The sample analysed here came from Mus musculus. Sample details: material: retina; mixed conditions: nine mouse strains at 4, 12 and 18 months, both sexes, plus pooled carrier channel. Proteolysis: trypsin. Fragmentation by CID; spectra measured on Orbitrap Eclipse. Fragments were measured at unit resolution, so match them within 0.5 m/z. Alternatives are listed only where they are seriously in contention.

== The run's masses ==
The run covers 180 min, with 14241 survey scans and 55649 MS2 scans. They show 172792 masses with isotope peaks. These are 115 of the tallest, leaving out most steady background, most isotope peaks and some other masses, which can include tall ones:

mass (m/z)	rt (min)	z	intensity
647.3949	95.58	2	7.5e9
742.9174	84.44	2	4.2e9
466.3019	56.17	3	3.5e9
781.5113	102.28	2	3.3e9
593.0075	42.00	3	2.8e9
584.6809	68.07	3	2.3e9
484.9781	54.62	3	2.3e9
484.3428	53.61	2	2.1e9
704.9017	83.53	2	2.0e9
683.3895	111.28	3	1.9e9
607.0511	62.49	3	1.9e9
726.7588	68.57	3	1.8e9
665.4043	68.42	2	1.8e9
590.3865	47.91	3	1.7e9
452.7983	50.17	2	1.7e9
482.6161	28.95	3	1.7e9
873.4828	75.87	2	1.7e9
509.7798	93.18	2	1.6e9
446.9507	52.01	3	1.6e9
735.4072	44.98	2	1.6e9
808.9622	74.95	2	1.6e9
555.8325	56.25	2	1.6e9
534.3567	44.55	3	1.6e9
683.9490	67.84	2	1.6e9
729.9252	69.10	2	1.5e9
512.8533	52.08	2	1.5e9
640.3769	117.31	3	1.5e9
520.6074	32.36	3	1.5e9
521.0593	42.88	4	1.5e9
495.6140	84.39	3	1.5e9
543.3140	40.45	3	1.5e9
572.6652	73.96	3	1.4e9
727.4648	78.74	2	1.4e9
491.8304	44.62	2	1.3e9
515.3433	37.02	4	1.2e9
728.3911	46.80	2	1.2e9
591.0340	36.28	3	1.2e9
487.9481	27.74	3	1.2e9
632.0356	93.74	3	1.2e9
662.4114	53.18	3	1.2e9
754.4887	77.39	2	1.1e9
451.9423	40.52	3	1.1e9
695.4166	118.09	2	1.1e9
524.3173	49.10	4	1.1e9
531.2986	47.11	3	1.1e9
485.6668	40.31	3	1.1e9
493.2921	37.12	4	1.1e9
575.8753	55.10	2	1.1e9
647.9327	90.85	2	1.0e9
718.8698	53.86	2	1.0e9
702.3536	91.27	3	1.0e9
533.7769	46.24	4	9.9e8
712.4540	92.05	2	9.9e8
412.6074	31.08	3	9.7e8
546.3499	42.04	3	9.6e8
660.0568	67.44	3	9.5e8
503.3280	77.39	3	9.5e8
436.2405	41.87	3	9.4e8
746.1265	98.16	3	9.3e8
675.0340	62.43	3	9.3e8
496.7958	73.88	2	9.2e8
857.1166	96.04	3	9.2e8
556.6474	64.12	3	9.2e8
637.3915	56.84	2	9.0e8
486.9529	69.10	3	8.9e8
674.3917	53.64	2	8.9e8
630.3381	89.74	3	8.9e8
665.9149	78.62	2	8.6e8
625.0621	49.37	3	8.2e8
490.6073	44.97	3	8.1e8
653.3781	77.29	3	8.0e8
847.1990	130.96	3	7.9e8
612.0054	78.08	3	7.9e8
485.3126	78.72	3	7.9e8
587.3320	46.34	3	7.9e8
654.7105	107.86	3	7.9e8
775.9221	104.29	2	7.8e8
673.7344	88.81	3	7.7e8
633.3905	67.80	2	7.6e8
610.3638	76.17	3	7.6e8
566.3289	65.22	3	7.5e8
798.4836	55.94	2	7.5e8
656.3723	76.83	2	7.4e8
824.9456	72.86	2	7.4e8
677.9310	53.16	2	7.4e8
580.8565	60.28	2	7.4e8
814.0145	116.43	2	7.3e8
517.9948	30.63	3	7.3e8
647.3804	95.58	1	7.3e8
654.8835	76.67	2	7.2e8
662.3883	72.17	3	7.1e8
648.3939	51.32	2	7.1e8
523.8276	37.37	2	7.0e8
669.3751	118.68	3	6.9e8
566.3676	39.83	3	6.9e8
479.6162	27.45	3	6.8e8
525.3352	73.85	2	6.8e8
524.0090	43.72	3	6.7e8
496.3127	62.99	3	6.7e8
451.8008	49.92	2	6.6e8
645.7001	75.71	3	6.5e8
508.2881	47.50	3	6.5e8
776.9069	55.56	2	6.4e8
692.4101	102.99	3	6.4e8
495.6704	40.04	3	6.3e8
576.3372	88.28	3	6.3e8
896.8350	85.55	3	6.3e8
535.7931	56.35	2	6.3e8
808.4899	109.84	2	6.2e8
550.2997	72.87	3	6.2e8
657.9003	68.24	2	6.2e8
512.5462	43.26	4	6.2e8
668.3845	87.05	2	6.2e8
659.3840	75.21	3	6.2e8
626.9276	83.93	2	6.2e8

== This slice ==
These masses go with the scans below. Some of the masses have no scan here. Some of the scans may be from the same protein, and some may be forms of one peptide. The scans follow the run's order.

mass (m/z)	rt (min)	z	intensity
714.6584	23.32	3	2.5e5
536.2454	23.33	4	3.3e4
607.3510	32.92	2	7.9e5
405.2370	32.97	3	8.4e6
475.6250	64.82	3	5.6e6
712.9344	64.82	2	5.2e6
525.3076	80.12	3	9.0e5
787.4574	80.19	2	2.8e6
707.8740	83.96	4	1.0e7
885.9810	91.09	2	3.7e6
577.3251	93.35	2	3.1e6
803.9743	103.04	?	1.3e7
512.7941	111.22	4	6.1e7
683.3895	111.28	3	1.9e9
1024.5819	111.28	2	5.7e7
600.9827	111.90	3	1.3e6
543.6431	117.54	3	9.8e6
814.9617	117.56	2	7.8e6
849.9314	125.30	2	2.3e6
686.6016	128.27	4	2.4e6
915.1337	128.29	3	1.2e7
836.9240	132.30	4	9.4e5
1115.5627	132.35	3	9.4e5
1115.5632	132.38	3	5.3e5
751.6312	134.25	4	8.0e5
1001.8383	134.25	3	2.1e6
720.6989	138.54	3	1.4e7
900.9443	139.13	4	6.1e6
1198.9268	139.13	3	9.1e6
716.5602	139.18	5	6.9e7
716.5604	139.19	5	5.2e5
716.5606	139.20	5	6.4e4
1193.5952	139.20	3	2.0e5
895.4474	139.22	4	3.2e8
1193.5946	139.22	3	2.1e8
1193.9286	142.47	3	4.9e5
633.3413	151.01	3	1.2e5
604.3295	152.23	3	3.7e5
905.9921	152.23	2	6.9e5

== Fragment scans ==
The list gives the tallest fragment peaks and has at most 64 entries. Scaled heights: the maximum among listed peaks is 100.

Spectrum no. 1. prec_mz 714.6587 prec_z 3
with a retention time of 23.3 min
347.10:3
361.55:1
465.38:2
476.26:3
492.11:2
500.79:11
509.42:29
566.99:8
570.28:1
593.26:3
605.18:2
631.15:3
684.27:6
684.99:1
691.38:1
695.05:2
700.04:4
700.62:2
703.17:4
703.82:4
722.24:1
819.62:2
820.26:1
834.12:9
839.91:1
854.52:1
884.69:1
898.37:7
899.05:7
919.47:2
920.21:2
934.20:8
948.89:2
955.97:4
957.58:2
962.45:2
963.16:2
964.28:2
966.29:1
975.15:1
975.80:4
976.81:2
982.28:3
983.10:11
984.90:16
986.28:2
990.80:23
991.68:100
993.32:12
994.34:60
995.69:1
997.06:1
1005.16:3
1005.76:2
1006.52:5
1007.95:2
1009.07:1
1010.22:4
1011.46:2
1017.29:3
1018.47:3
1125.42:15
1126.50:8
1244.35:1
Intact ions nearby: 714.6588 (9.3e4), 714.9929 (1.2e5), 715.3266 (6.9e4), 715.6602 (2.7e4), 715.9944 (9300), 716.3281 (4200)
Assignments:
  347.10 y3
  476.26 y4
  509.42 y8++
  566.99 y9++
  593.26 b2
  631.15 y10++
  834.12 b10++
  898.37 b11++
  984.90 b13++
  993.32 b5-NH3
  1010.22 b5
  1017.29 y8
  1125.42 b6
  1126.50 b6 M+1
Ranking:
- [TMTpro]-C[Carbamidomethyl]QQC[Carbamidomethyl]EDQQREEATR (secure)
From: Sarcolemmal membrane-associated protein (Slmap, Q3URD3)

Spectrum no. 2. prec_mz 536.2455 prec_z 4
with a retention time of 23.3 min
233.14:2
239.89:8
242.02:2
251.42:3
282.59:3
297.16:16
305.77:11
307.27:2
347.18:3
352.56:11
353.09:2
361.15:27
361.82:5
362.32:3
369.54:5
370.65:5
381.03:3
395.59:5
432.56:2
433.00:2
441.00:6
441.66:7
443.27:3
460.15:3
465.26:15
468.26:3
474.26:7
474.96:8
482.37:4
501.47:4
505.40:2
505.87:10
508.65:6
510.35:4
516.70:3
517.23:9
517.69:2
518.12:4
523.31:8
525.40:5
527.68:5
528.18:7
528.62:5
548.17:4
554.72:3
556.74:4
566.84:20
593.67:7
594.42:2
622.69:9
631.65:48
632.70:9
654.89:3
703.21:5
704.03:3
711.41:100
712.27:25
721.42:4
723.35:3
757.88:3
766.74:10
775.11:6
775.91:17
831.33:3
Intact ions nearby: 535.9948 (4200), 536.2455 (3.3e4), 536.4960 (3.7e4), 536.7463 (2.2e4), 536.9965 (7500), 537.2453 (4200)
Assignments:
  297.16 y7+++ or b2++
  347.18 y3
  361.15 b3++
  465.26 b1
  505.87 b5++
  517.23 y12+++
  566.84 y9++
  631.65 y10++
  711.41 y11++
  721.42 b3
Ranking:
- [TMTpro]-C[Carbamidomethyl]QQC[Carbamidomethyl]EDQQREEATR (secure)
From: Sarcolemmal membrane-associated protein (Slmap, Q3URD3)

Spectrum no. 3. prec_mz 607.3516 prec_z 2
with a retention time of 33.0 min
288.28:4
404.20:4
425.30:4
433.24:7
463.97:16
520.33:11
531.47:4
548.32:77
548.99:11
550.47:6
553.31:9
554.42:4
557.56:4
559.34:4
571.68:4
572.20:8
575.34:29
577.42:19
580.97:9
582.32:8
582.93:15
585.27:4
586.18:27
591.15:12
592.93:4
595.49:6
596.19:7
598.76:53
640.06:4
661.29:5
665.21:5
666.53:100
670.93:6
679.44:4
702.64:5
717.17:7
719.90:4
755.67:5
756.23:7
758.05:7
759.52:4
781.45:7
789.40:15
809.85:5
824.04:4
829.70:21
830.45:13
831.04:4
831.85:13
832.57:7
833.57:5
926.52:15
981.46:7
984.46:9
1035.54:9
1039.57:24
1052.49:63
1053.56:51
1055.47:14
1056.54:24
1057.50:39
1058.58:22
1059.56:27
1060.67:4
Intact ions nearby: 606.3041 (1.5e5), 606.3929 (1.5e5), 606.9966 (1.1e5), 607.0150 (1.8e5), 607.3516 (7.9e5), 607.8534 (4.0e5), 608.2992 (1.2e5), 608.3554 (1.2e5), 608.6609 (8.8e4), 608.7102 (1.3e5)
Assignments:
  288.28 y2
  425.30 y3
  433.24 b1
  463.97 b5++
  520.33 a2
  548.32 b2
  553.31 y4
  554.42 y4 M+1
  598.76 precursor-H2O++
  661.29 b3
  666.53 y5
  781.45 y6
  789.40 b4
  926.52 b5
  1039.57 b6
Ranking:
- [TMTpro]-QDIQHLR (secure)
From: Sarcolemmal membrane-associated protein (Slmap, Q3URD3)

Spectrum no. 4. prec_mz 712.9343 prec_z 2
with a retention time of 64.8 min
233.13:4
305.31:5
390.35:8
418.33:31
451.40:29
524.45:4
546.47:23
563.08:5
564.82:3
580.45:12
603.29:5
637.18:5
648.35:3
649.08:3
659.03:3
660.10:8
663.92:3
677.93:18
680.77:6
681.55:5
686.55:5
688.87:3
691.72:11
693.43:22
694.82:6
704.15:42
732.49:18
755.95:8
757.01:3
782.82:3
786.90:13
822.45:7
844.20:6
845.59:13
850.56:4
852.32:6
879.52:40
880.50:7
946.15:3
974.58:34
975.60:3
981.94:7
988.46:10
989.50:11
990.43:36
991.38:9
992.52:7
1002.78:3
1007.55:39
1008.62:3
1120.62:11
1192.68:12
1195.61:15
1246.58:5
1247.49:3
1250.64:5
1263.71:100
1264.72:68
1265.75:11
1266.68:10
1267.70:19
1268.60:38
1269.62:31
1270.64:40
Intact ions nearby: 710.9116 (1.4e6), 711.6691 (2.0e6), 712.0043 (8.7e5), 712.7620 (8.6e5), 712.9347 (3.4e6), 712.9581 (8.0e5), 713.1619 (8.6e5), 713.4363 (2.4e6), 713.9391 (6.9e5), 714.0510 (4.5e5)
Assignments:
  390.35 a1
  418.33 b1
  451.40 y1
  546.47 b2
  580.45 y2
  603.29 b3
  693.43 y3
  704.15 precursor-H2O++
  732.49 b4
  822.45 y4
  845.59 b5
  879.52 y5
  880.50 y5 M+1
  974.58 b6
  975.60 b6 M+1
  1007.55 y6
  1008.62 y6 M+1
Ranking:
- [TMTpro]-LQGELEK[TMTpro] (uncertain)
- [TMTpro]-IQGELEK[TMTpro] (uncertain)
I/L variants: identical fragment masses.
From: Sarcolemmal membrane-associated protein (Slmap, Q3URD3) (or a close relative)

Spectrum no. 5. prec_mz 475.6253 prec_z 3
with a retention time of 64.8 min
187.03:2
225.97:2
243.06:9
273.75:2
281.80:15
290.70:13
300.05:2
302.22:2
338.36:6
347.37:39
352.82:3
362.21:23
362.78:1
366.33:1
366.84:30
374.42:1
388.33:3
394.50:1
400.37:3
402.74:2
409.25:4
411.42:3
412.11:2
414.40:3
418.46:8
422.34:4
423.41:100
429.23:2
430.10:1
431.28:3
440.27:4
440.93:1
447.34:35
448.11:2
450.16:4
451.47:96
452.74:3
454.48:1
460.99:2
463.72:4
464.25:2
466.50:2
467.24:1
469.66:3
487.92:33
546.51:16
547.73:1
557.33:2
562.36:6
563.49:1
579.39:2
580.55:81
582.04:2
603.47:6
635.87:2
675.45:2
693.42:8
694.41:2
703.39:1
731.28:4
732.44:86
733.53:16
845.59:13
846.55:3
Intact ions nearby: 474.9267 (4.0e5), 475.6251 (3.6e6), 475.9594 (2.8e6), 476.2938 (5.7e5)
Assignments:
  290.70 y2++
  347.37 y3++
  366.84 b4++
  414.40 b5-H2O++
  418.46 b1
  423.41 b5++
  447.34 y5++
  451.47 y1
  487.92 b6++
  562.36 y2-H2O
  563.49 y2-H2O M+1
  580.55 y2
  603.47 b3
  693.42 y3
  694.41 y3 M+1
  732.44 b4
  733.53 b4 M+1
  845.59 b5
  846.55 b5 M+1
Ranking:
- [TMTpro]-INAEIEK[TMTpro] (favoured)
- [TMTpro]-LQGELEK[TMTpro] (outside chance)
- [TMTpro]-IQGELEK[TMTpro] (outside chance)

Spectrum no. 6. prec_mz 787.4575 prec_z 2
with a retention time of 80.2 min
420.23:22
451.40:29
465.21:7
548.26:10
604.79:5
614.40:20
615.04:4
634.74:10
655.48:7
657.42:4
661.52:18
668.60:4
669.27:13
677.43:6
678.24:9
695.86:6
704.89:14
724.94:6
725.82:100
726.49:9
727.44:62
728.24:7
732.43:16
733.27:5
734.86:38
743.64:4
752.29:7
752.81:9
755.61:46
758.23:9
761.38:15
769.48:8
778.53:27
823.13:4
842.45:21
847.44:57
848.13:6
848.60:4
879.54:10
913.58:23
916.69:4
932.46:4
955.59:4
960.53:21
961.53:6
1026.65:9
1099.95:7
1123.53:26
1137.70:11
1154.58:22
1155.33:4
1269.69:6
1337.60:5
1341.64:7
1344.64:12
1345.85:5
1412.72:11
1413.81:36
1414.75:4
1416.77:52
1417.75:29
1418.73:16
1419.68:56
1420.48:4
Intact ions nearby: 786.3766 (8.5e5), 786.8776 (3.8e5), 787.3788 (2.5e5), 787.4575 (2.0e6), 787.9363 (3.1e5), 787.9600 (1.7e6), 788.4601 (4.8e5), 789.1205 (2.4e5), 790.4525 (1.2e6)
Assignments:
  420.23 b1
  451.40 y1
  548.26 b2
  614.40 y2
  661.52 b3
  727.44 y3
  728.24 y3 M+1
  732.43 b4
  733.27 b4 M+1
  778.53 precursor-H2O++
  842.45 y4
  847.44 b5
  913.58 y5
  932.46 a6
  960.53 b6
  961.53 b6 M+1
  1026.65 y6
  1123.53 b7
  1137.70 y7-NH3
  1154.58 y7
Ranking:
- [TMTpro]-DQLADLYK[TMTpro] (secure)
From: Alpha-enolase (Eno1, P17182)

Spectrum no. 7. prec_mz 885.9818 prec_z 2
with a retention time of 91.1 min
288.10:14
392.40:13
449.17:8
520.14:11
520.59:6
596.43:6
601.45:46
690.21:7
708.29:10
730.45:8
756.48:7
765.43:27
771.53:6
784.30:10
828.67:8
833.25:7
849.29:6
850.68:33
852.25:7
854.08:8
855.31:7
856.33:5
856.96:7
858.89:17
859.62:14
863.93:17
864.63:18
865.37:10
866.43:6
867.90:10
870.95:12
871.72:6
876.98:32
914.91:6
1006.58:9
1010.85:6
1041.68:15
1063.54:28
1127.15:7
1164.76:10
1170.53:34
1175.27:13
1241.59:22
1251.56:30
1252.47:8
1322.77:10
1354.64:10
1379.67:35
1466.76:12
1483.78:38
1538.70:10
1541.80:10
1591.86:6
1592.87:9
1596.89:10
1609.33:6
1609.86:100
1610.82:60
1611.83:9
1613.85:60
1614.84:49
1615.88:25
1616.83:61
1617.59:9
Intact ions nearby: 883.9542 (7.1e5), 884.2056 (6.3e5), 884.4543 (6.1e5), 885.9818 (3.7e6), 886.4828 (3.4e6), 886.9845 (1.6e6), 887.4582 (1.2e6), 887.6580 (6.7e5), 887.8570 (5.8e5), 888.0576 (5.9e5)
Assignments:
  288.10 y2
  392.40 b1
  449.17 b2
  520.14 b3
  601.45 y5
  708.29 b5
  730.45 y6
  765.43 b6
  876.98 precursor-H2O++
  1006.58 y8
  1041.68 b8
  1063.54 y9
  1164.76 y10
  1170.53 b9
  1241.59 b10
  1251.56 y11
  1252.47 y11 M+1
  1322.77 y12
  1354.64 b11
  1379.67 y13
  1483.78 b12
  1596.89 b13
Ranking:
- [TMTpro]-SGASTGIYEALELR (secure)
From: Alpha-enolase (Eno1, P17182) (or a close relative)

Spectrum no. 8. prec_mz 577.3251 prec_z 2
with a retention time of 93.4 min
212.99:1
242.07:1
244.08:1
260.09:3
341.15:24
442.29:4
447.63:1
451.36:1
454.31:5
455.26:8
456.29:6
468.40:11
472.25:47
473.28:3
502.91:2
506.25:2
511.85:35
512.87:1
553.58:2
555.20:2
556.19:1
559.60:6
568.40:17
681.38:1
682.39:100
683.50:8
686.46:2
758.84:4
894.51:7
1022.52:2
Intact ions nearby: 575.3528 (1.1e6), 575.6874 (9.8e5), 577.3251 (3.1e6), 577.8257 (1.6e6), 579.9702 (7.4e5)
Assignments:
  260.09 y2
  454.31 y4-H2O
  455.26 y4-NH3
  468.40 b1
  472.25 y4
  473.28 y4 M+1
  568.40 precursor-H2O++
  682.39 b3
  683.50 b3 M+1
  894.51 b5
  1022.52 b6
Ranking:
- [TMTpro]-YITPDQL (probable)
From: Alpha-enolase (Eno1, P17182)

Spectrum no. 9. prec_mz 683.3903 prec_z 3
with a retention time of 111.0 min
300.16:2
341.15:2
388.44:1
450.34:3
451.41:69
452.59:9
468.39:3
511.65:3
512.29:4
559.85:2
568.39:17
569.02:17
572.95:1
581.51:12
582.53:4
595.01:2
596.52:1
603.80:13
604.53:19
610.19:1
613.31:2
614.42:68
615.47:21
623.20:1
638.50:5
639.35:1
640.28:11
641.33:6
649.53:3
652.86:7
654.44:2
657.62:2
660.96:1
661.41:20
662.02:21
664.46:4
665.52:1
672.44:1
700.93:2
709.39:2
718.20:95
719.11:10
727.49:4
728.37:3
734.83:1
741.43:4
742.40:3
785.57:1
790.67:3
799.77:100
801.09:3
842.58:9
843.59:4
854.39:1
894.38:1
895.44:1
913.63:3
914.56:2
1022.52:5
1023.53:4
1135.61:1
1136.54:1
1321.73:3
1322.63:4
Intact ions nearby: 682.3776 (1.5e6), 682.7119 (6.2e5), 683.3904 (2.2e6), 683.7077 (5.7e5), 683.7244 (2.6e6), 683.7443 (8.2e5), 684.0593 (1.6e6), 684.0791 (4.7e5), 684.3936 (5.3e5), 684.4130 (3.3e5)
Against scan 6, the neutral mass is about 474.25 Da heavier. Shared peaks include that scan's y1, y2, y3, y4 and y5. Shifted by that mass: scan 6's b2 to 1022.52 (b6 here), b5 to 1321.73 (b9 here).
Assignments:
  451.41 y1
  452.59 y1 M+1
  468.39 b1
  568.39 b7++
  581.51 b2
  582.53 b2 M+1
  603.80 b8++
  614.42 y2
  615.47 y2 M+1
  654.44 a3
  661.41 b9++
  664.46 b3-H2O
  665.52 b3-H2O M+1
  718.20 b10++
  727.49 y3
  790.67 b11-H2O++
  799.77 b11++
  842.58 y4
  843.59 y4 M+1
  913.63 y5
  914.56 y5 M+1
  1022.52 b6
  1023.53 b6 M+1
  1321.73 b9
Ranking:
- [TMTpro]-YITPDQLADLYK[TMTpro] (secure)
From: Alpha-enolase (Eno1, P17182)

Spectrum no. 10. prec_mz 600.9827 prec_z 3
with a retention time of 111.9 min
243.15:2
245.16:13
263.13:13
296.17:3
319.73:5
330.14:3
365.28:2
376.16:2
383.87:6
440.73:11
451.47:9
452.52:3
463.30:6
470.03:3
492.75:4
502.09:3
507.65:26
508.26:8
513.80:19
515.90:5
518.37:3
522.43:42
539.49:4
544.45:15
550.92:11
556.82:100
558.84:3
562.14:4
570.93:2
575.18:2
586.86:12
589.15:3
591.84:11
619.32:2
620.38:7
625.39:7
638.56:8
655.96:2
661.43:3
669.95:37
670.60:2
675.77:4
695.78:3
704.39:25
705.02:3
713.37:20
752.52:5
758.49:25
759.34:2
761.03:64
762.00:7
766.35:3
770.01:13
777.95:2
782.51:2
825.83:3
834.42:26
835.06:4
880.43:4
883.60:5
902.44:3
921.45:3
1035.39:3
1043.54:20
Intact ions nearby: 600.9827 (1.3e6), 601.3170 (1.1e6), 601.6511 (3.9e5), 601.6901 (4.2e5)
Assignments:
  245.16 y2-H2O
  263.13 y2
  376.16 y3
  463.30 y4
  522.43 b6++
  539.49 b2
  544.45 y5-H2O
  570.93 b7++
  638.56 b3
  661.43 y6
  669.95 b9++
  704.39 b10-H2O++
  713.37 b10++
  758.49 y7
  759.34 y7 M+1
  761.03 b11-H2O++
  766.35 b4
  770.01 b11++
  834.42 b12++
  880.43 b5
  921.45 y8
  1043.54 b6
Ranking:
- [TMTpro]-SFVQNYPVVSIED (probable)
From: Alpha-enolase (Eno1, P17182)

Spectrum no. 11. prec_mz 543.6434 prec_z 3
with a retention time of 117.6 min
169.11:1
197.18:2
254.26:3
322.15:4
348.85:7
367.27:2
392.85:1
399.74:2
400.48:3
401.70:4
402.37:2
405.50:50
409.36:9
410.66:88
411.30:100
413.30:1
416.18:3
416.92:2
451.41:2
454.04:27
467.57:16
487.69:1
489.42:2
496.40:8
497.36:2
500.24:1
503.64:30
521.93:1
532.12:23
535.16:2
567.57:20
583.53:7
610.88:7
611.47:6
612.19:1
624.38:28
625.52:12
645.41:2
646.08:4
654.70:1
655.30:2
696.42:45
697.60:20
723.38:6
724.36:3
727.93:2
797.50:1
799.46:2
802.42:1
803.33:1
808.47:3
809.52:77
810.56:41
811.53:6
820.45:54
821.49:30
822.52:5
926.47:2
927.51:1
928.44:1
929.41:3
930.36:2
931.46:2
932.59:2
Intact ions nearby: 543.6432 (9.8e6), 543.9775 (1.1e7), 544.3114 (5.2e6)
Assignments:
  322.15 y2
  405.50 b4++
  409.36 y3
  410.66 y8++
  454.04 b5++
  467.57 y9++
  496.40 y4
  497.36 y4 M+1
  503.64 b6++
  532.12 b7++
  567.57 b8++ or y5
  583.53 b2
  610.88 b9++
  624.38 y6
  625.52 y6 M+1
  645.41 b10-H2O++
  696.42 b3
  697.60 b3 M+1
  723.38 y7
  724.36 y7 M+1
  809.52 b4
  810.56 b4 M+1
  820.45 y8
  821.49 y8 M+1
Ranking:
- [TMTpro]-FMILPVGASSFR (secure)
From: Alpha-enolase (Eno1, P17182)

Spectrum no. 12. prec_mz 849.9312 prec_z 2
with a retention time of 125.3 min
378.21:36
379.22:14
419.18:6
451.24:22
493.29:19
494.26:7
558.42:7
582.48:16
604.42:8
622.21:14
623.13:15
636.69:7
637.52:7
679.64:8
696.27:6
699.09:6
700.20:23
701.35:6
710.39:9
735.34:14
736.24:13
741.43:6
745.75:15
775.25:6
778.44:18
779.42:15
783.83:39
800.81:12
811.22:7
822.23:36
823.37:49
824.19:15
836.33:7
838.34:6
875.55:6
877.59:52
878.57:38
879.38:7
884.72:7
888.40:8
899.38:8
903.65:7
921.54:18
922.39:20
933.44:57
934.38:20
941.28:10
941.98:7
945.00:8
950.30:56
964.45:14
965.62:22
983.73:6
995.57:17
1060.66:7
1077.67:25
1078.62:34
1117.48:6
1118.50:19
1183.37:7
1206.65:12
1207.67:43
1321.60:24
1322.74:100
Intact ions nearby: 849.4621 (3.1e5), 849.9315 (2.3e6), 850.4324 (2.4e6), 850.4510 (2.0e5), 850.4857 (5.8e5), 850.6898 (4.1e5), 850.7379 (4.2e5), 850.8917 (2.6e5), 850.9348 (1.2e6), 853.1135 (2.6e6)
Assignments:
  378.21 y3
  419.18 b1
  493.29 y4
  494.26 y4 M+1
  582.48 b2
  622.21 y5
  679.64 b3
  735.34 y6
  778.44 b4
  822.23 y7
  877.59 b5
  921.54 y8
  964.45 b6
  1060.66 b7-NH3
  1077.67 b7
  1117.48 y10
  1206.65 b8
  1321.60 b9
Ranking:
- [TMTpro]-NYPVVSIEDPFD (secure)
From: Alpha-enolase (Eno1, P17182) (or a close relative)

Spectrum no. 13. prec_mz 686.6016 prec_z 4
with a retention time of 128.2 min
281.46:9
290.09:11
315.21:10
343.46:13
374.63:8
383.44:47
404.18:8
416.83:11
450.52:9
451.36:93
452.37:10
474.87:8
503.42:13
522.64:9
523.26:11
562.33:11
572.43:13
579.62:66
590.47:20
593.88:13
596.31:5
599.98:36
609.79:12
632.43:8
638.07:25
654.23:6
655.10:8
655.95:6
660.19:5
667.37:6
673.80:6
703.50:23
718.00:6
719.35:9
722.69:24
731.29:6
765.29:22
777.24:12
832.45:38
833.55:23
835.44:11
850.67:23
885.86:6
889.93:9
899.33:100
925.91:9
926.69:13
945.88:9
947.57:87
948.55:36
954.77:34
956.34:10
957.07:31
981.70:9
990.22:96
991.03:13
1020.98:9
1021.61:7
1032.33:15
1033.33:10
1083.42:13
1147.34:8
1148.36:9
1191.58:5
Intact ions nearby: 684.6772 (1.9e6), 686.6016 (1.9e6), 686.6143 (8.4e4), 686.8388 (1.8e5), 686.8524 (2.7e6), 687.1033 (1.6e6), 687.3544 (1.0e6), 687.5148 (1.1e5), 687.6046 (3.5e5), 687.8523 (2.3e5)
Assignments:
  383.44 y3++
  404.18 b1
  451.36 y1
  452.37 y1 M+1
  503.42 b2
  562.33 a3 or y2-NH3
  572.43 b3-H2O
  590.47 b3
  703.50 b4
  718.00 b10++
  719.35 y9++
  777.24 y10++
  832.45 b5
  833.55 b5 M+1
  850.67 y11++
  889.93 y12-H2O++
  899.33 y12++
  925.91 b13++
  947.57 b6
  948.55 b6 M+1
  954.77 b14++
  956.34 y13++
  990.22 b15++
  1020.98 y14++
  1147.34 b17++
  1191.58 b8
Ranking:
- [TMTpro]-VVSIEDPFDQDDWGAWQK[TMTpro] (secure)
From: Alpha-enolase (Eno1, P17182)

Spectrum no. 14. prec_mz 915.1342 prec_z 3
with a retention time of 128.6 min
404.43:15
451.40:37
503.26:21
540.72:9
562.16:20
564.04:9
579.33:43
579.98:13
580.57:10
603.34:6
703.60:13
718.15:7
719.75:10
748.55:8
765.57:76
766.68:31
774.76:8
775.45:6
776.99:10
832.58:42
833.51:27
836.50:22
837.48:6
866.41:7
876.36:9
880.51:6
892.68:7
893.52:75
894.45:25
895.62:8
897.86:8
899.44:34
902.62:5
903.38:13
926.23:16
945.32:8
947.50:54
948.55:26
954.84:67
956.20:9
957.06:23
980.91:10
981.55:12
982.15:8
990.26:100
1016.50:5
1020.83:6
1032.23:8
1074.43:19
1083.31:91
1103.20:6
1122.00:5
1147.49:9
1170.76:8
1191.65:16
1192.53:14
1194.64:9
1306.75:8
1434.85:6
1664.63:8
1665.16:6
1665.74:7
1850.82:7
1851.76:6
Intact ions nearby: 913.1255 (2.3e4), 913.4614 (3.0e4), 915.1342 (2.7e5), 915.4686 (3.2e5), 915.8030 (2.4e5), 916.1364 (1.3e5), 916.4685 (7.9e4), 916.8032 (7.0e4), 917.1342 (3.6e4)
Same neutral mass as scan 13, in a different charge state and at about the same time. The peaks in common include scan 13's b14++, b15++, b17++, y1, y9++, y10++, y13++ and y14++.
Assignments:
  404.43 b1
  451.40 y1
  503.26 b2
  579.33 y2
  703.60 b4
  718.15 b10++
  719.75 y9++
  748.55 y3-NH3
  765.57 y3
  766.68 y3 M+1
  775.45 b11++
  776.99 y10++
  832.58 b5
  833.51 b5 M+1
  836.50 y4
  837.48 y4 M+1
  876.36 y5-NH3
  893.52 y5
  894.45 y5 M+1
  926.23 b13++
  947.50 b6
  948.55 b6 M+1
  954.84 b14++
  956.20 y13++
  980.91 b15-H2O++
  990.26 b15++
  1016.50 a7
  1020.83 y14++
  1083.31 b16++
  1147.49 b17++
  1170.76 y17++
  1191.65 b8
  1192.53 b8 M+1
  1194.64 y7
  1306.75 b9
  1434.85 b10
  1664.63 b12
  1850.82 b13
  1851.76 b13 M+1
Ranking:
- [TMTpro]-VVSIEDPFDQDDWGAWQK[TMTpro] (secure)
From: Alpha-enolase (Eno1, P17182)

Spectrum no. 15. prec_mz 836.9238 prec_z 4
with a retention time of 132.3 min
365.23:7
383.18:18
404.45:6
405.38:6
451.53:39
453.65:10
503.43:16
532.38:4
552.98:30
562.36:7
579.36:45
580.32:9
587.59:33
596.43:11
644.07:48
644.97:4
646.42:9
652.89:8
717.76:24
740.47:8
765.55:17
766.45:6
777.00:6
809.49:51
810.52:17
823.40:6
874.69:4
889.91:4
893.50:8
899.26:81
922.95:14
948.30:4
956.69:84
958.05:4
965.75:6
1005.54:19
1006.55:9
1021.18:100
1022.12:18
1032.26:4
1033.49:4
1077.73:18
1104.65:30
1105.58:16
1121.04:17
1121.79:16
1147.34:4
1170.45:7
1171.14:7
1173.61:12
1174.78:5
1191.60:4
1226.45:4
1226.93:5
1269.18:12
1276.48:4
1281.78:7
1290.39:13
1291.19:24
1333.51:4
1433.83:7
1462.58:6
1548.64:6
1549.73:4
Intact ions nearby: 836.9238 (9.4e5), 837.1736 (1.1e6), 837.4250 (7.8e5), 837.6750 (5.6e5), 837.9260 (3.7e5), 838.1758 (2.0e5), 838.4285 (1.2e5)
Against scan 14, this peptide measures about 601.29 Da heavier. Shared peaks include that scan's y1, y2, y3, y5, y10++, y13++, y14++ and y17++. Moved by the same mass: scan 14's b2 to 1104.65 (b7 here), b5 to 1433.83 (b10 here).
Assignments:
  383.18 y3++
  404.45 b1
  451.53 y1
  503.43 b6++
  532.38 b2
  552.98 b7++
  562.36 y2-NH3
  579.36 y2
  580.32 y2 M+1
  596.43 b8++
  646.42 b3
  652.89 b9++
  765.55 y3
  766.45 y3 M+1
  777.00 y10++
  809.49 b4
  810.52 b4 M+1
  823.40 b12++
  889.91 y12-H2O++
  893.50 y5
  899.26 y12++
  956.69 y13++
  1005.54 b6
  1006.55 b6 M+1
  1021.18 y14++
  1077.73 y15++
  1104.65 b7
  1105.58 b7 M+1
  1121.04 y16++
  1170.45 y17++
  1173.61 b8-H2O
  1174.78 b8-H2O M+1
  1191.60 b8
  1281.78 b20-H2O++
  1290.39 b20++
  1433.83 b10
Ranking:
- [TMTpro]-VQNYPVVSIEDPFDQDDWGAWQK[TMTpro] (secure)
From: Alpha-enolase (Eno1, P17182)

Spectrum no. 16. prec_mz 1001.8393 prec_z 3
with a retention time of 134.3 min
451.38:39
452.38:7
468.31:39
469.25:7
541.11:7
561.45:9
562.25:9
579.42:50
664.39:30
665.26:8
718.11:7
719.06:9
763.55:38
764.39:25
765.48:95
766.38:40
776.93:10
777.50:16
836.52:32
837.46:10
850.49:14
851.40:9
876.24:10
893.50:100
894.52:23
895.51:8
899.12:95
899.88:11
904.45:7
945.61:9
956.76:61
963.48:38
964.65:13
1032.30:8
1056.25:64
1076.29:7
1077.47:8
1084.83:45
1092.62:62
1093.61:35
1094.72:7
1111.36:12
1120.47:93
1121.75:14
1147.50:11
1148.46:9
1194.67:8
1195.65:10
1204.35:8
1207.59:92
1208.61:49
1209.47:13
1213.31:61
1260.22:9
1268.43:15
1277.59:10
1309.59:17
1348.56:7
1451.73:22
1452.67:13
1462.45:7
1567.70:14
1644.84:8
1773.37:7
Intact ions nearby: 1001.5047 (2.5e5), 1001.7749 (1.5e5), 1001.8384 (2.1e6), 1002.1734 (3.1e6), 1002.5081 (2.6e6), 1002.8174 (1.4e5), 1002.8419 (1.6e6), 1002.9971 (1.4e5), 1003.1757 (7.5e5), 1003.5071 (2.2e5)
Against scan 14, this peptide measures about 260.12 Da heavier. The peaks in common include that scan's y1, y2, y3, y4, y5, y7 and y10++. Shifted by that mass: scan 14's b1 to 664.39 (b3 here), b2 to 763.55 (b4 here), b5 to 1092.62 (b7 here), b6 to 1207.59 (b8 here), b8 to 1451.73 (b10 here).
Assignments:
  451.38 y1
  452.38 y1 M+1
  468.31 b1
  469.25 b1 M+1
  561.45 y2-H2O
  579.42 y2
  664.39 b3
  665.26 b3 M+1
  763.55 b4
  765.48 y3
  766.38 y3 M+1
  776.93 y10++
  836.52 y4
  837.46 y4 M+1
  850.49 b5 or y11++
  893.50 y5
  894.52 y5 M+1
  899.12 y12++
  945.61 b6-H2O
  956.76 y13++
  1056.25 b15++
  1077.47 y15++
  1084.83 b16++
  1092.62 b7
  1093.61 b7 M+1
  1120.47 b17++
  1194.67 y7
  1204.35 b18-H2O++
  1207.59 b8
  1208.61 b8 M+1
  1213.31 b18++
  1268.43 y19++ or b19-H2O++
  1277.59 b19++
  1309.59 y8
  1451.73 b10
  1452.67 b10 M+1
Ranking:
- [TMTpro]-YPVVSIEDPFDQDDWGAWQK[TMTpro] (secure)
From: Alpha-enolase (Eno1, P17182)

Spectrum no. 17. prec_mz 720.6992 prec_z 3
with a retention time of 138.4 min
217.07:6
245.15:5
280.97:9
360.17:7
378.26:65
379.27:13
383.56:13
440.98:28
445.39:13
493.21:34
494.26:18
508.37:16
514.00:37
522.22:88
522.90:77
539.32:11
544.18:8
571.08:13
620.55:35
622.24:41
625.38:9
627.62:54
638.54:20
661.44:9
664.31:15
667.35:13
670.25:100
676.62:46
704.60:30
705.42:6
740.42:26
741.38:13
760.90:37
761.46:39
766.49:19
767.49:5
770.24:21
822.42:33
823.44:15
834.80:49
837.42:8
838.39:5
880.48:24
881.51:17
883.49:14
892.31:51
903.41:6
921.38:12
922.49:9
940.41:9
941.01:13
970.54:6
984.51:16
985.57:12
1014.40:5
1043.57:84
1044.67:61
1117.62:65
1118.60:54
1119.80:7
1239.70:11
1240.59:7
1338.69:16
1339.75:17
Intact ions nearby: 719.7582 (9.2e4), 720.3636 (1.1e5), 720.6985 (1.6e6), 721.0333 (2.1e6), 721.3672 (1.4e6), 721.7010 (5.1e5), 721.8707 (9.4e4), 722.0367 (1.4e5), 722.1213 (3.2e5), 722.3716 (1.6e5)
Relative to scan 10, this peptide measures about 359.15 Da heavier. Shared peaks include scan 10's b3, b4, b5, b6, b7++, b9++, b11++ and b12++. Shifted by that mass: that scan's y2 to 622.24 (y5 here), y4 to 822.42 (y7 here), y7 to 1117.62 (y10 here).
Assignments:
  360.17 y3-H2O
  378.26 y3
  379.27 y3 M+1
  440.98 b5++
  493.21 y4
  539.32 b2
  571.08 b7++
  620.55 b8++
  622.24 y5
  638.54 b3
  670.25 b9++
  704.60 b10-H2O++
  760.90 b11-H2O++
  766.49 b4
  767.49 b4 M+1
  770.24 b11++
  822.42 y7
  823.44 y7 M+1
  834.80 b12++
  880.48 b5
  881.51 b5 M+1
  892.31 b13++
  903.41 y8-H2O
  921.38 y8
  922.49 y8 M+1
  940.41 b14++
  1014.40 b15++
  1043.57 b6
  1044.67 b6 M+1
  1117.62 y10
  1118.60 y10 M+1
  1239.70 b8
  1240.59 b8 M+1
  1338.69 b9
Ranking:
- [TMTpro]-SFVQNYPVVSIEDPFD (secure)
From: Alpha-enolase (Eno1, P17182)

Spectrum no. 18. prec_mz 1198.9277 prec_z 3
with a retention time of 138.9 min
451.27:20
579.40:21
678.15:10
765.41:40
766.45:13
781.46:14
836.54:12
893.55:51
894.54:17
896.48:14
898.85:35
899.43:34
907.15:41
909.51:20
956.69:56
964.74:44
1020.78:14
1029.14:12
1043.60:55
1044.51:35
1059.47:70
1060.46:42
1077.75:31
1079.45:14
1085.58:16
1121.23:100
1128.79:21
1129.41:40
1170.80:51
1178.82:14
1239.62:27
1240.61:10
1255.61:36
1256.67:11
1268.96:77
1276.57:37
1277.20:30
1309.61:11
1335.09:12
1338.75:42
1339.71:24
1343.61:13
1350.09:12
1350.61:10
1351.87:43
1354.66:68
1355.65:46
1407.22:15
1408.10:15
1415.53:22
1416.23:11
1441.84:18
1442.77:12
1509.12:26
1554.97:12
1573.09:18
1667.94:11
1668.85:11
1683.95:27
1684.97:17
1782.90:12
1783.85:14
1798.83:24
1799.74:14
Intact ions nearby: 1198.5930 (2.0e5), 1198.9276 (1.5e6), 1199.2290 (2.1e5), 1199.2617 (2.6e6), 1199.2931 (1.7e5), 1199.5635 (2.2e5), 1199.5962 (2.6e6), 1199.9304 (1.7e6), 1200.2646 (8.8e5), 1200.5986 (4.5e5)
Assignments:
  451.27 y1
  579.40 y2
  765.41 y3
  836.54 y4
  893.55 y5
  894.54 y5 M+1
  898.85 y12++
  956.69 y13++
  1020.78 y14++
  1043.60 b6
  1044.51 b6 M+1
  1077.75 y15++
  1079.45 y6 or b16++
  1121.23 y16++
  1170.80 y17++
  1255.61 b8
  1256.67 b8 M+1
  1276.57 y19++
  1309.61 y8
  1351.87 b20++
  1354.66 b9
  1355.65 b9 M+1
  1415.53 y21++ or b22++
  1441.84 b10
  1442.77 b10 M+1
  1509.12 b23++
  1554.97 b11
  1573.09 b24++
  1683.95 b12
  1684.97 b12 M+1
  1798.83 b13
  1799.74 b13 M+1
Ranking:
- [TMTpro]-SFVQNYP[Oxidation]VVSIEDPFDQDDWGAWQK[TMTpro] (uncertain)
- [TMTpro]-SFVQNYPVVSIEDP[Oxidation]FDQDDWGAWQK[TMTpro] (outside chance)
The peaks do not settle the modification site.
From: Alpha-enolase (Eno1, P17182), if the peptide is right

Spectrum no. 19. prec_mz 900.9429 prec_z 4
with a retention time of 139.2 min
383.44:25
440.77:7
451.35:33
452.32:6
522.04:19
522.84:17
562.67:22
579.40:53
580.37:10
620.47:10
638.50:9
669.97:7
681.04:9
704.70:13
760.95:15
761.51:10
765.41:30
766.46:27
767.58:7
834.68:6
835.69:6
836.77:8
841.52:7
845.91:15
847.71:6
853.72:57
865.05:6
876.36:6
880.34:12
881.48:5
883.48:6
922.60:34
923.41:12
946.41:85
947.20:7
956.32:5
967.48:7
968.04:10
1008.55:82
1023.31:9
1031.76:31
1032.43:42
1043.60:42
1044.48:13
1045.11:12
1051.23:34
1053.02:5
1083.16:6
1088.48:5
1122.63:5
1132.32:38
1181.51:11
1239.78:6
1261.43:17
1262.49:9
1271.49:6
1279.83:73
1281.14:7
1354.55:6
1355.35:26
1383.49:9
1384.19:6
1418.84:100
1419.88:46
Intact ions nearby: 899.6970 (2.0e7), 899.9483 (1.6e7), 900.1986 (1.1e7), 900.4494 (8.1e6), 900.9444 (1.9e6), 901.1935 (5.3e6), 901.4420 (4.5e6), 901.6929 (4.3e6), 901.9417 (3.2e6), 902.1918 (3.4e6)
Relative to scan 15, the neutral mass is about 256.08 Da heavier. The peaks in common include that scan's y1, y2, y3, y3++ and y13++. Shifted by that mass, divided by the ion's charge: scan 15's b20++ to 1418.84 (b22++ here).
Assignments:
  383.44 y3++
  440.77 b5++
  451.35 y1
  452.32 y1 M+1
  579.40 y2
  580.37 y2 M+1
  620.47 b3-H2O or b8++
  638.50 b3
  765.41 y3
  845.91 b12++
  956.32 y13++
  1032.43 y14++
  1043.60 b6
  1044.48 b6 M+1
  1088.48 y15++
  1122.63 b7-H2O
  1132.32 y16++
  1181.51 y17++
  1239.78 b8
  1261.43 b19++
  1279.83 y19++
  1354.55 b20++
  1383.49 b21++
  1418.84 b22++
Ranking:
- [TMTpro]-SFVQNYPVVSIEDPFDQDDWGAWQK[TMTpro] with a sodium ion in place of a proton (+21.982 Da) (unlocalised) (probable)
From: Alpha-enolase (Eno1, P17182)

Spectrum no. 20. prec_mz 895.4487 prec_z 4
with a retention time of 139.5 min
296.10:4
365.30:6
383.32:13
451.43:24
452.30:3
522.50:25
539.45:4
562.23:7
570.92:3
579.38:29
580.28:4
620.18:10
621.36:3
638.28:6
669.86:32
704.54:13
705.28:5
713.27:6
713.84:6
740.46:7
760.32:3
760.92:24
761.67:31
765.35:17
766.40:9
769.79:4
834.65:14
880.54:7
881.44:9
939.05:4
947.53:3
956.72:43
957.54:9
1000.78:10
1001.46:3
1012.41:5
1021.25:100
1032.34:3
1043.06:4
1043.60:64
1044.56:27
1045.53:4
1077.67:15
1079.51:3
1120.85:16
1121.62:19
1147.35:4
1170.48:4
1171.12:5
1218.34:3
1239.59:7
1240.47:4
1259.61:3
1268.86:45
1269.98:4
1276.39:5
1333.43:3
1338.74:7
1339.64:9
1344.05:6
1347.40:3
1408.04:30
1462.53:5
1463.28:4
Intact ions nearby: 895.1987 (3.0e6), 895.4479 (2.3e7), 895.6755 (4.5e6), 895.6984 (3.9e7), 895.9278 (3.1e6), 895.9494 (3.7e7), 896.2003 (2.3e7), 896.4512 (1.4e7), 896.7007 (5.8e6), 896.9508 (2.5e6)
Relative to scan 19, the neutral mass is about 21.98 Da lighter. Recurring here: that scan's b3, b6, b8, y1, y2, y3, y3++ and y13++. Shifted by that mass, divided by the ion's charge: scan 19's b12++ to 834.65, b22++ to 1408.04, y14++ to 1021.25, y15++ to 1077.67, y16++ to 1120.85.
Assignments:
  383.32 y3++
  451.43 y1
  452.30 y1 M+1
  522.50 b6++
  539.45 b2
  579.38 y2
  580.28 y2 M+1
  638.28 b3
  669.86 b9++
  765.35 y3
  834.65 b12++
  880.54 b5
  947.53 y13-H2O++
  956.72 y13++
  1021.25 y14++
  1043.60 b6
  1044.56 b6 M+1
  1077.67 y15++
  1079.51 y6
  1120.85 y16++
  1170.48 y17++
  1239.59 b8
  1240.47 b8 M+1
  1259.61 y19-H2O++
  1268.86 y19++
  1338.74 b9
  1408.04 b22++
Ranking:
- [TMTpro]-SFVQNYPVVSIEDPFDQDDWGAWQK[TMTpro] (secure)
From: Alpha-enolase (Eno1, P17182)

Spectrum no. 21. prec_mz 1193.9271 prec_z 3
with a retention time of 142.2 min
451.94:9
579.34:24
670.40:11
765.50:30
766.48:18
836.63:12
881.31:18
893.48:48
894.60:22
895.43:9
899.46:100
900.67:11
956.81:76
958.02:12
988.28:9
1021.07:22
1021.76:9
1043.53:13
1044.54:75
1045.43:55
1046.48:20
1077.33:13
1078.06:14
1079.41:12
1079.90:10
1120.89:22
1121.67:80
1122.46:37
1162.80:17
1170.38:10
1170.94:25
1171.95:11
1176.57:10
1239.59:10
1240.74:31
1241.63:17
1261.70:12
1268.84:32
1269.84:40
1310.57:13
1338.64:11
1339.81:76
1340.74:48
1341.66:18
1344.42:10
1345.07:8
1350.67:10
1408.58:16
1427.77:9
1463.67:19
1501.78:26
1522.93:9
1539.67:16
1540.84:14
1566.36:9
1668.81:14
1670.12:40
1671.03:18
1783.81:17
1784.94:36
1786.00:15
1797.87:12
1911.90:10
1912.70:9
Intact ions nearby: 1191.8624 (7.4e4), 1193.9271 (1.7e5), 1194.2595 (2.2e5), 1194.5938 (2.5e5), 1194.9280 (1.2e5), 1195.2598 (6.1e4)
Relative to scan 20, this peptide measures about 0.99 Da heavier. Recurring here: that scan's y2, y3, y13++, y14++, y15++, y16++, y17++ and y19++.
Assignments:
  579.34 y2
  670.40 b9++
  765.50 y3
  836.63 y4
  893.48 y5
  894.60 y5 M+1
  956.81 y13++
  1021.07 y14++
  1044.54 b6
  1045.43 b6 M+1
  1077.33 y15++
  1120.89 y16++
  1170.94 y17++
  1176.57 y7-H2O
  1240.74 b8
  1241.63 b8 M+1
  1268.84 y19++
  1339.81 b9
  1340.74 b9 M+1
  1344.42 b20++
  1668.81 b12
  1783.81 b13
  1911.90 y13
  1912.70 y13 M+1
Ranking:
- [TMTpro]-SFVQN[Deamidated]YPVVSIEDPFDQDDWGAWQK[TMTpro] (favoured)
- [TMTpro]-SFVQNYPVVSIEDPFDQ[Deamidated]DDWGAWQK[TMTpro] (outside chance)
The peaks do not settle the modification site.
From: Alpha-enolase (Eno1, P17182), if the peptide is right

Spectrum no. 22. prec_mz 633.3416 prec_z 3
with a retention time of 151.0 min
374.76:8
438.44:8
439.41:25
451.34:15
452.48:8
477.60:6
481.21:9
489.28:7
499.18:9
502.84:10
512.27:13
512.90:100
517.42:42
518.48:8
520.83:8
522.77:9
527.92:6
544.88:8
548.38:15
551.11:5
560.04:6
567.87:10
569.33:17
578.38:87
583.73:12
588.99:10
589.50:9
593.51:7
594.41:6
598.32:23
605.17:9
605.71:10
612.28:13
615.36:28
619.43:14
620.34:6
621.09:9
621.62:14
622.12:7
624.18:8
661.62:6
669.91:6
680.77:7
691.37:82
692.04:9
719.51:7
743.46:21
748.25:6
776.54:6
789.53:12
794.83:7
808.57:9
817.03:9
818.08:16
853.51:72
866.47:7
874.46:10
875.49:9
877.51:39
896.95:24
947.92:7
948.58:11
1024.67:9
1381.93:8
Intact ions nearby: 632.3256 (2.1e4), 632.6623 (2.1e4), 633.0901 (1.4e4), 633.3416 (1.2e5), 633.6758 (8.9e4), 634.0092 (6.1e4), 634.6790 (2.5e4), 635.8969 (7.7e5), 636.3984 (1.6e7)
Assignments:
  489.28 b2
  499.18 y6-H2O
  512.90 b6++
  517.42 y6
  518.48 y6 M+1
  569.33 b7-H2O++
  578.38 b7++
  691.37 b9++
  743.46 y8
  789.53 b11++
  818.08 b12++
  853.51 b13++
  874.46 y9
  877.51 b5
  896.95 b14++
  1024.67 b6
  1381.93 b9
Ranking:
- [TMTpro]-LAMQEFMILPVGASS (probable)
From: Alpha-enolase (Eno1, P17182) (or a close relative)

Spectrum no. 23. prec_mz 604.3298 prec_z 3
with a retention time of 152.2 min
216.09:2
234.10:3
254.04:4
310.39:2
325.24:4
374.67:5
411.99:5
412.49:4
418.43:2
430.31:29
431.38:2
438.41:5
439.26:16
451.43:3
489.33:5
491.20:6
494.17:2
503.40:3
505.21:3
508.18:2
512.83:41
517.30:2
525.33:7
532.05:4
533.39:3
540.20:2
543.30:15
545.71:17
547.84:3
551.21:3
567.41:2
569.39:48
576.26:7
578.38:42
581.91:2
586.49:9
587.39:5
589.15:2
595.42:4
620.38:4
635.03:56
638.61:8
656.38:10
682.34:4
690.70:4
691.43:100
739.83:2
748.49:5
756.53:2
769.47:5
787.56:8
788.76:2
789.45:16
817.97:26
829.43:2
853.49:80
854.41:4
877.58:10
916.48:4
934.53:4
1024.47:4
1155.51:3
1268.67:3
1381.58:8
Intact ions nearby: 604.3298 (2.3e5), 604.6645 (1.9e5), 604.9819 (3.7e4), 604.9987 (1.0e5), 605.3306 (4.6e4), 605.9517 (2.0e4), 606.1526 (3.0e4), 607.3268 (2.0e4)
Relative to scan 22, this peptide measures about 87.04 Da lighter. Recurring here: scan 22's b6, b6++, b7++, b9, b9++, b11++, b12++ and b13++. Moved by the same mass: that scan's y6 to 430.31 (y5 here), y8 to 656.38 (y7 here), y9 to 787.56 (y8 here).
Assignments:
  216.09 y3-H2O
  234.10 y3
  418.43 b1
  430.31 y5
  431.38 y5 M+1
  439.26 b5++
  489.33 b2
  512.83 b6++
  525.33 y6-H2O
  543.30 y6
  569.39 b7-H2O++
  578.38 b7++
  620.38 b3
  635.03 b8++
  656.38 y7
  682.34 b9-H2O++
  691.43 b9++
  739.83 b10++
  748.49 b4
  769.47 y8-H2O
  787.56 y8
  789.45 b11++
  817.97 b12++
  853.49 b13++
  877.58 b5
  916.48 y9-H2O
  934.53 y9
  1024.47 b6
  1155.51 b7
  1268.67 b8
  1381.58 b9
Ranking:
- [TMTpro]-LAMQEFMILPVGAS (secure)
From: Alpha-enolase (Eno1, P17182) (or a close relative)

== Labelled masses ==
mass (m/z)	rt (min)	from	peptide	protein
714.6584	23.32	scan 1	[TMTpro]-C[Carbamidomethyl]QQC[Carbamidomethyl]EDQQREEATR	Slmap
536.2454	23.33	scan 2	[TMTpro]-C[Carbamidomethyl]QQC[Carbamidomethyl]EDQQREEATR	Slmap
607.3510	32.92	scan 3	[TMTpro]-QDIQHLR	Slmap
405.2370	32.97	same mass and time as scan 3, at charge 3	[TMTpro]-QDIQHLR	Slmap
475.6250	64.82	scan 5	[TMTpro]-INAEIEK[TMTpro] (uncertain)	-
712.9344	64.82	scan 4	[TMTpro]-LQGELEK[TMTpro] (I or L uncertain)	Slmap (or a close relative)
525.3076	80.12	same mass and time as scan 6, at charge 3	[TMTpro]-DQLADLYK[TMTpro]	Eno1
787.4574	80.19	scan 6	[TMTpro]-DQLADLYK[TMTpro]	Eno1
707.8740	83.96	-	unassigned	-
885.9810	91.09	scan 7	[TMTpro]-SGASTGIYEALELR	Eno1 (or a close relative)
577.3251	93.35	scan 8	[TMTpro]-YITPDQL	Eno1
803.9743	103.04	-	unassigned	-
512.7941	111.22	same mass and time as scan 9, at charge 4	[TMTpro]-YITPDQLADLYK[TMTpro]	Eno1
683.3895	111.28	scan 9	[TMTpro]-YITPDQLADLYK[TMTpro]	Eno1
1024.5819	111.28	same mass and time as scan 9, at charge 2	[TMTpro]-YITPDQLADLYK[TMTpro]	Eno1
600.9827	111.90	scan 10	[TMTpro]-SFVQNYPVVSIED	Eno1
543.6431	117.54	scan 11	[TMTpro]-FMILPVGASSFR	Eno1
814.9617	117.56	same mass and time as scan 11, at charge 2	[TMTpro]-FMILPVGASSFR	Eno1
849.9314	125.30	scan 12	[TMTpro]-NYPVVSIEDPFD	Eno1 (or a close relative)
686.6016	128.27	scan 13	[TMTpro]-VVSIEDPFDQDDWGAWQK[TMTpro]	Eno1
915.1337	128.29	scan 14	[TMTpro]-VVSIEDPFDQDDWGAWQK[TMTpro]	Eno1
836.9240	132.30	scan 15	[TMTpro]-VQNYPVVSIEDPFDQDDWGAWQK[TMTpro]	Eno1
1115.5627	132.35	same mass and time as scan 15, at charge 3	[TMTpro]-VQNYPVVSIEDPFDQDDWGAWQK[TMTpro]	Eno1
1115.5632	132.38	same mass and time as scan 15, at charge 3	[TMTpro]-VQNYPVVSIEDPFDQDDWGAWQK[TMTpro]	Eno1
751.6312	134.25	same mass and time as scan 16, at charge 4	[TMTpro]-YPVVSIEDPFDQDDWGAWQK[TMTpro]	Eno1
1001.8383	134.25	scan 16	[TMTpro]-YPVVSIEDPFDQDDWGAWQK[TMTpro]	Eno1
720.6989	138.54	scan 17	[TMTpro]-SFVQNYPVVSIEDPFD	Eno1
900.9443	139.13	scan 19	[TMTpro]-SFVQNYPVVSIEDPFDQDDWGAWQK[TMTpro] plus a sodium ion in place of a proton (+21.982 Da), site not determined	Eno1
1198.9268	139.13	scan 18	[TMTpro]-SFVQNYP[Oxidation]VVSIEDPFDQDDWGAWQK[TMTpro] (only a guess)	Eno1, if the peptide is right
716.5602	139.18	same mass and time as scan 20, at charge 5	[TMTpro]-SFVQNYPVVSIEDPFDQDDWGAWQK[TMTpro]	Eno1
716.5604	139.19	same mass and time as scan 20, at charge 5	[TMTpro]-SFVQNYPVVSIEDPFDQDDWGAWQK[TMTpro]	Eno1
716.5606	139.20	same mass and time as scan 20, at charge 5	[TMTpro]-SFVQNYPVVSIEDPFDQDDWGAWQK[TMTpro]	Eno1
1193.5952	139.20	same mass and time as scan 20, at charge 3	[TMTpro]-SFVQNYPVVSIEDPFDQDDWGAWQK[TMTpro]	Eno1
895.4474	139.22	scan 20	[TMTpro]-SFVQNYPVVSIEDPFDQDDWGAWQK[TMTpro]	Eno1
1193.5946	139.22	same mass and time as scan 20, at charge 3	[TMTpro]-SFVQNYPVVSIEDPFDQDDWGAWQK[TMTpro]	Eno1
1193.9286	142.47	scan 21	[TMTpro]-SFVQN[Deamidated]YPVVSIEDPFDQDDWGAWQK[TMTpro] (uncertain)	Eno1, if the peptide is right
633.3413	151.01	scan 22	[TMTpro]-LAMQEFMILPVGASS	Eno1 (or a close relative)
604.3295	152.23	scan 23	[TMTpro]-LAMQEFMILPVGAS	Eno1 (or a close relative)
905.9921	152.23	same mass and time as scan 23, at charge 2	[TMTpro]-LAMQEFMILPVGAS	Eno1 (or a close relative)

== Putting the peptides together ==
- Scans 1, 2, 3 and 4: 3 peptides of Sarcolemmal membrane-associated protein (Slmap, Q3URD3). These scans cover residues 514-520 and 658-678 of its 845 residues. 1 of the peptides could also come from a close relative.
- Scans 6, 7, 8, 9, 10, 11, 12, 13, 14, 15, 16, 17, 19, 20, 22 and 23: 14 peptides of Alpha-enolase (Eno1, P17182). These scans cover residues 37-50, 163-179 and 270-306 of its 434 residues. 4 of the peptides could also come from a close relative. Scans 18 and 21 may belong here too.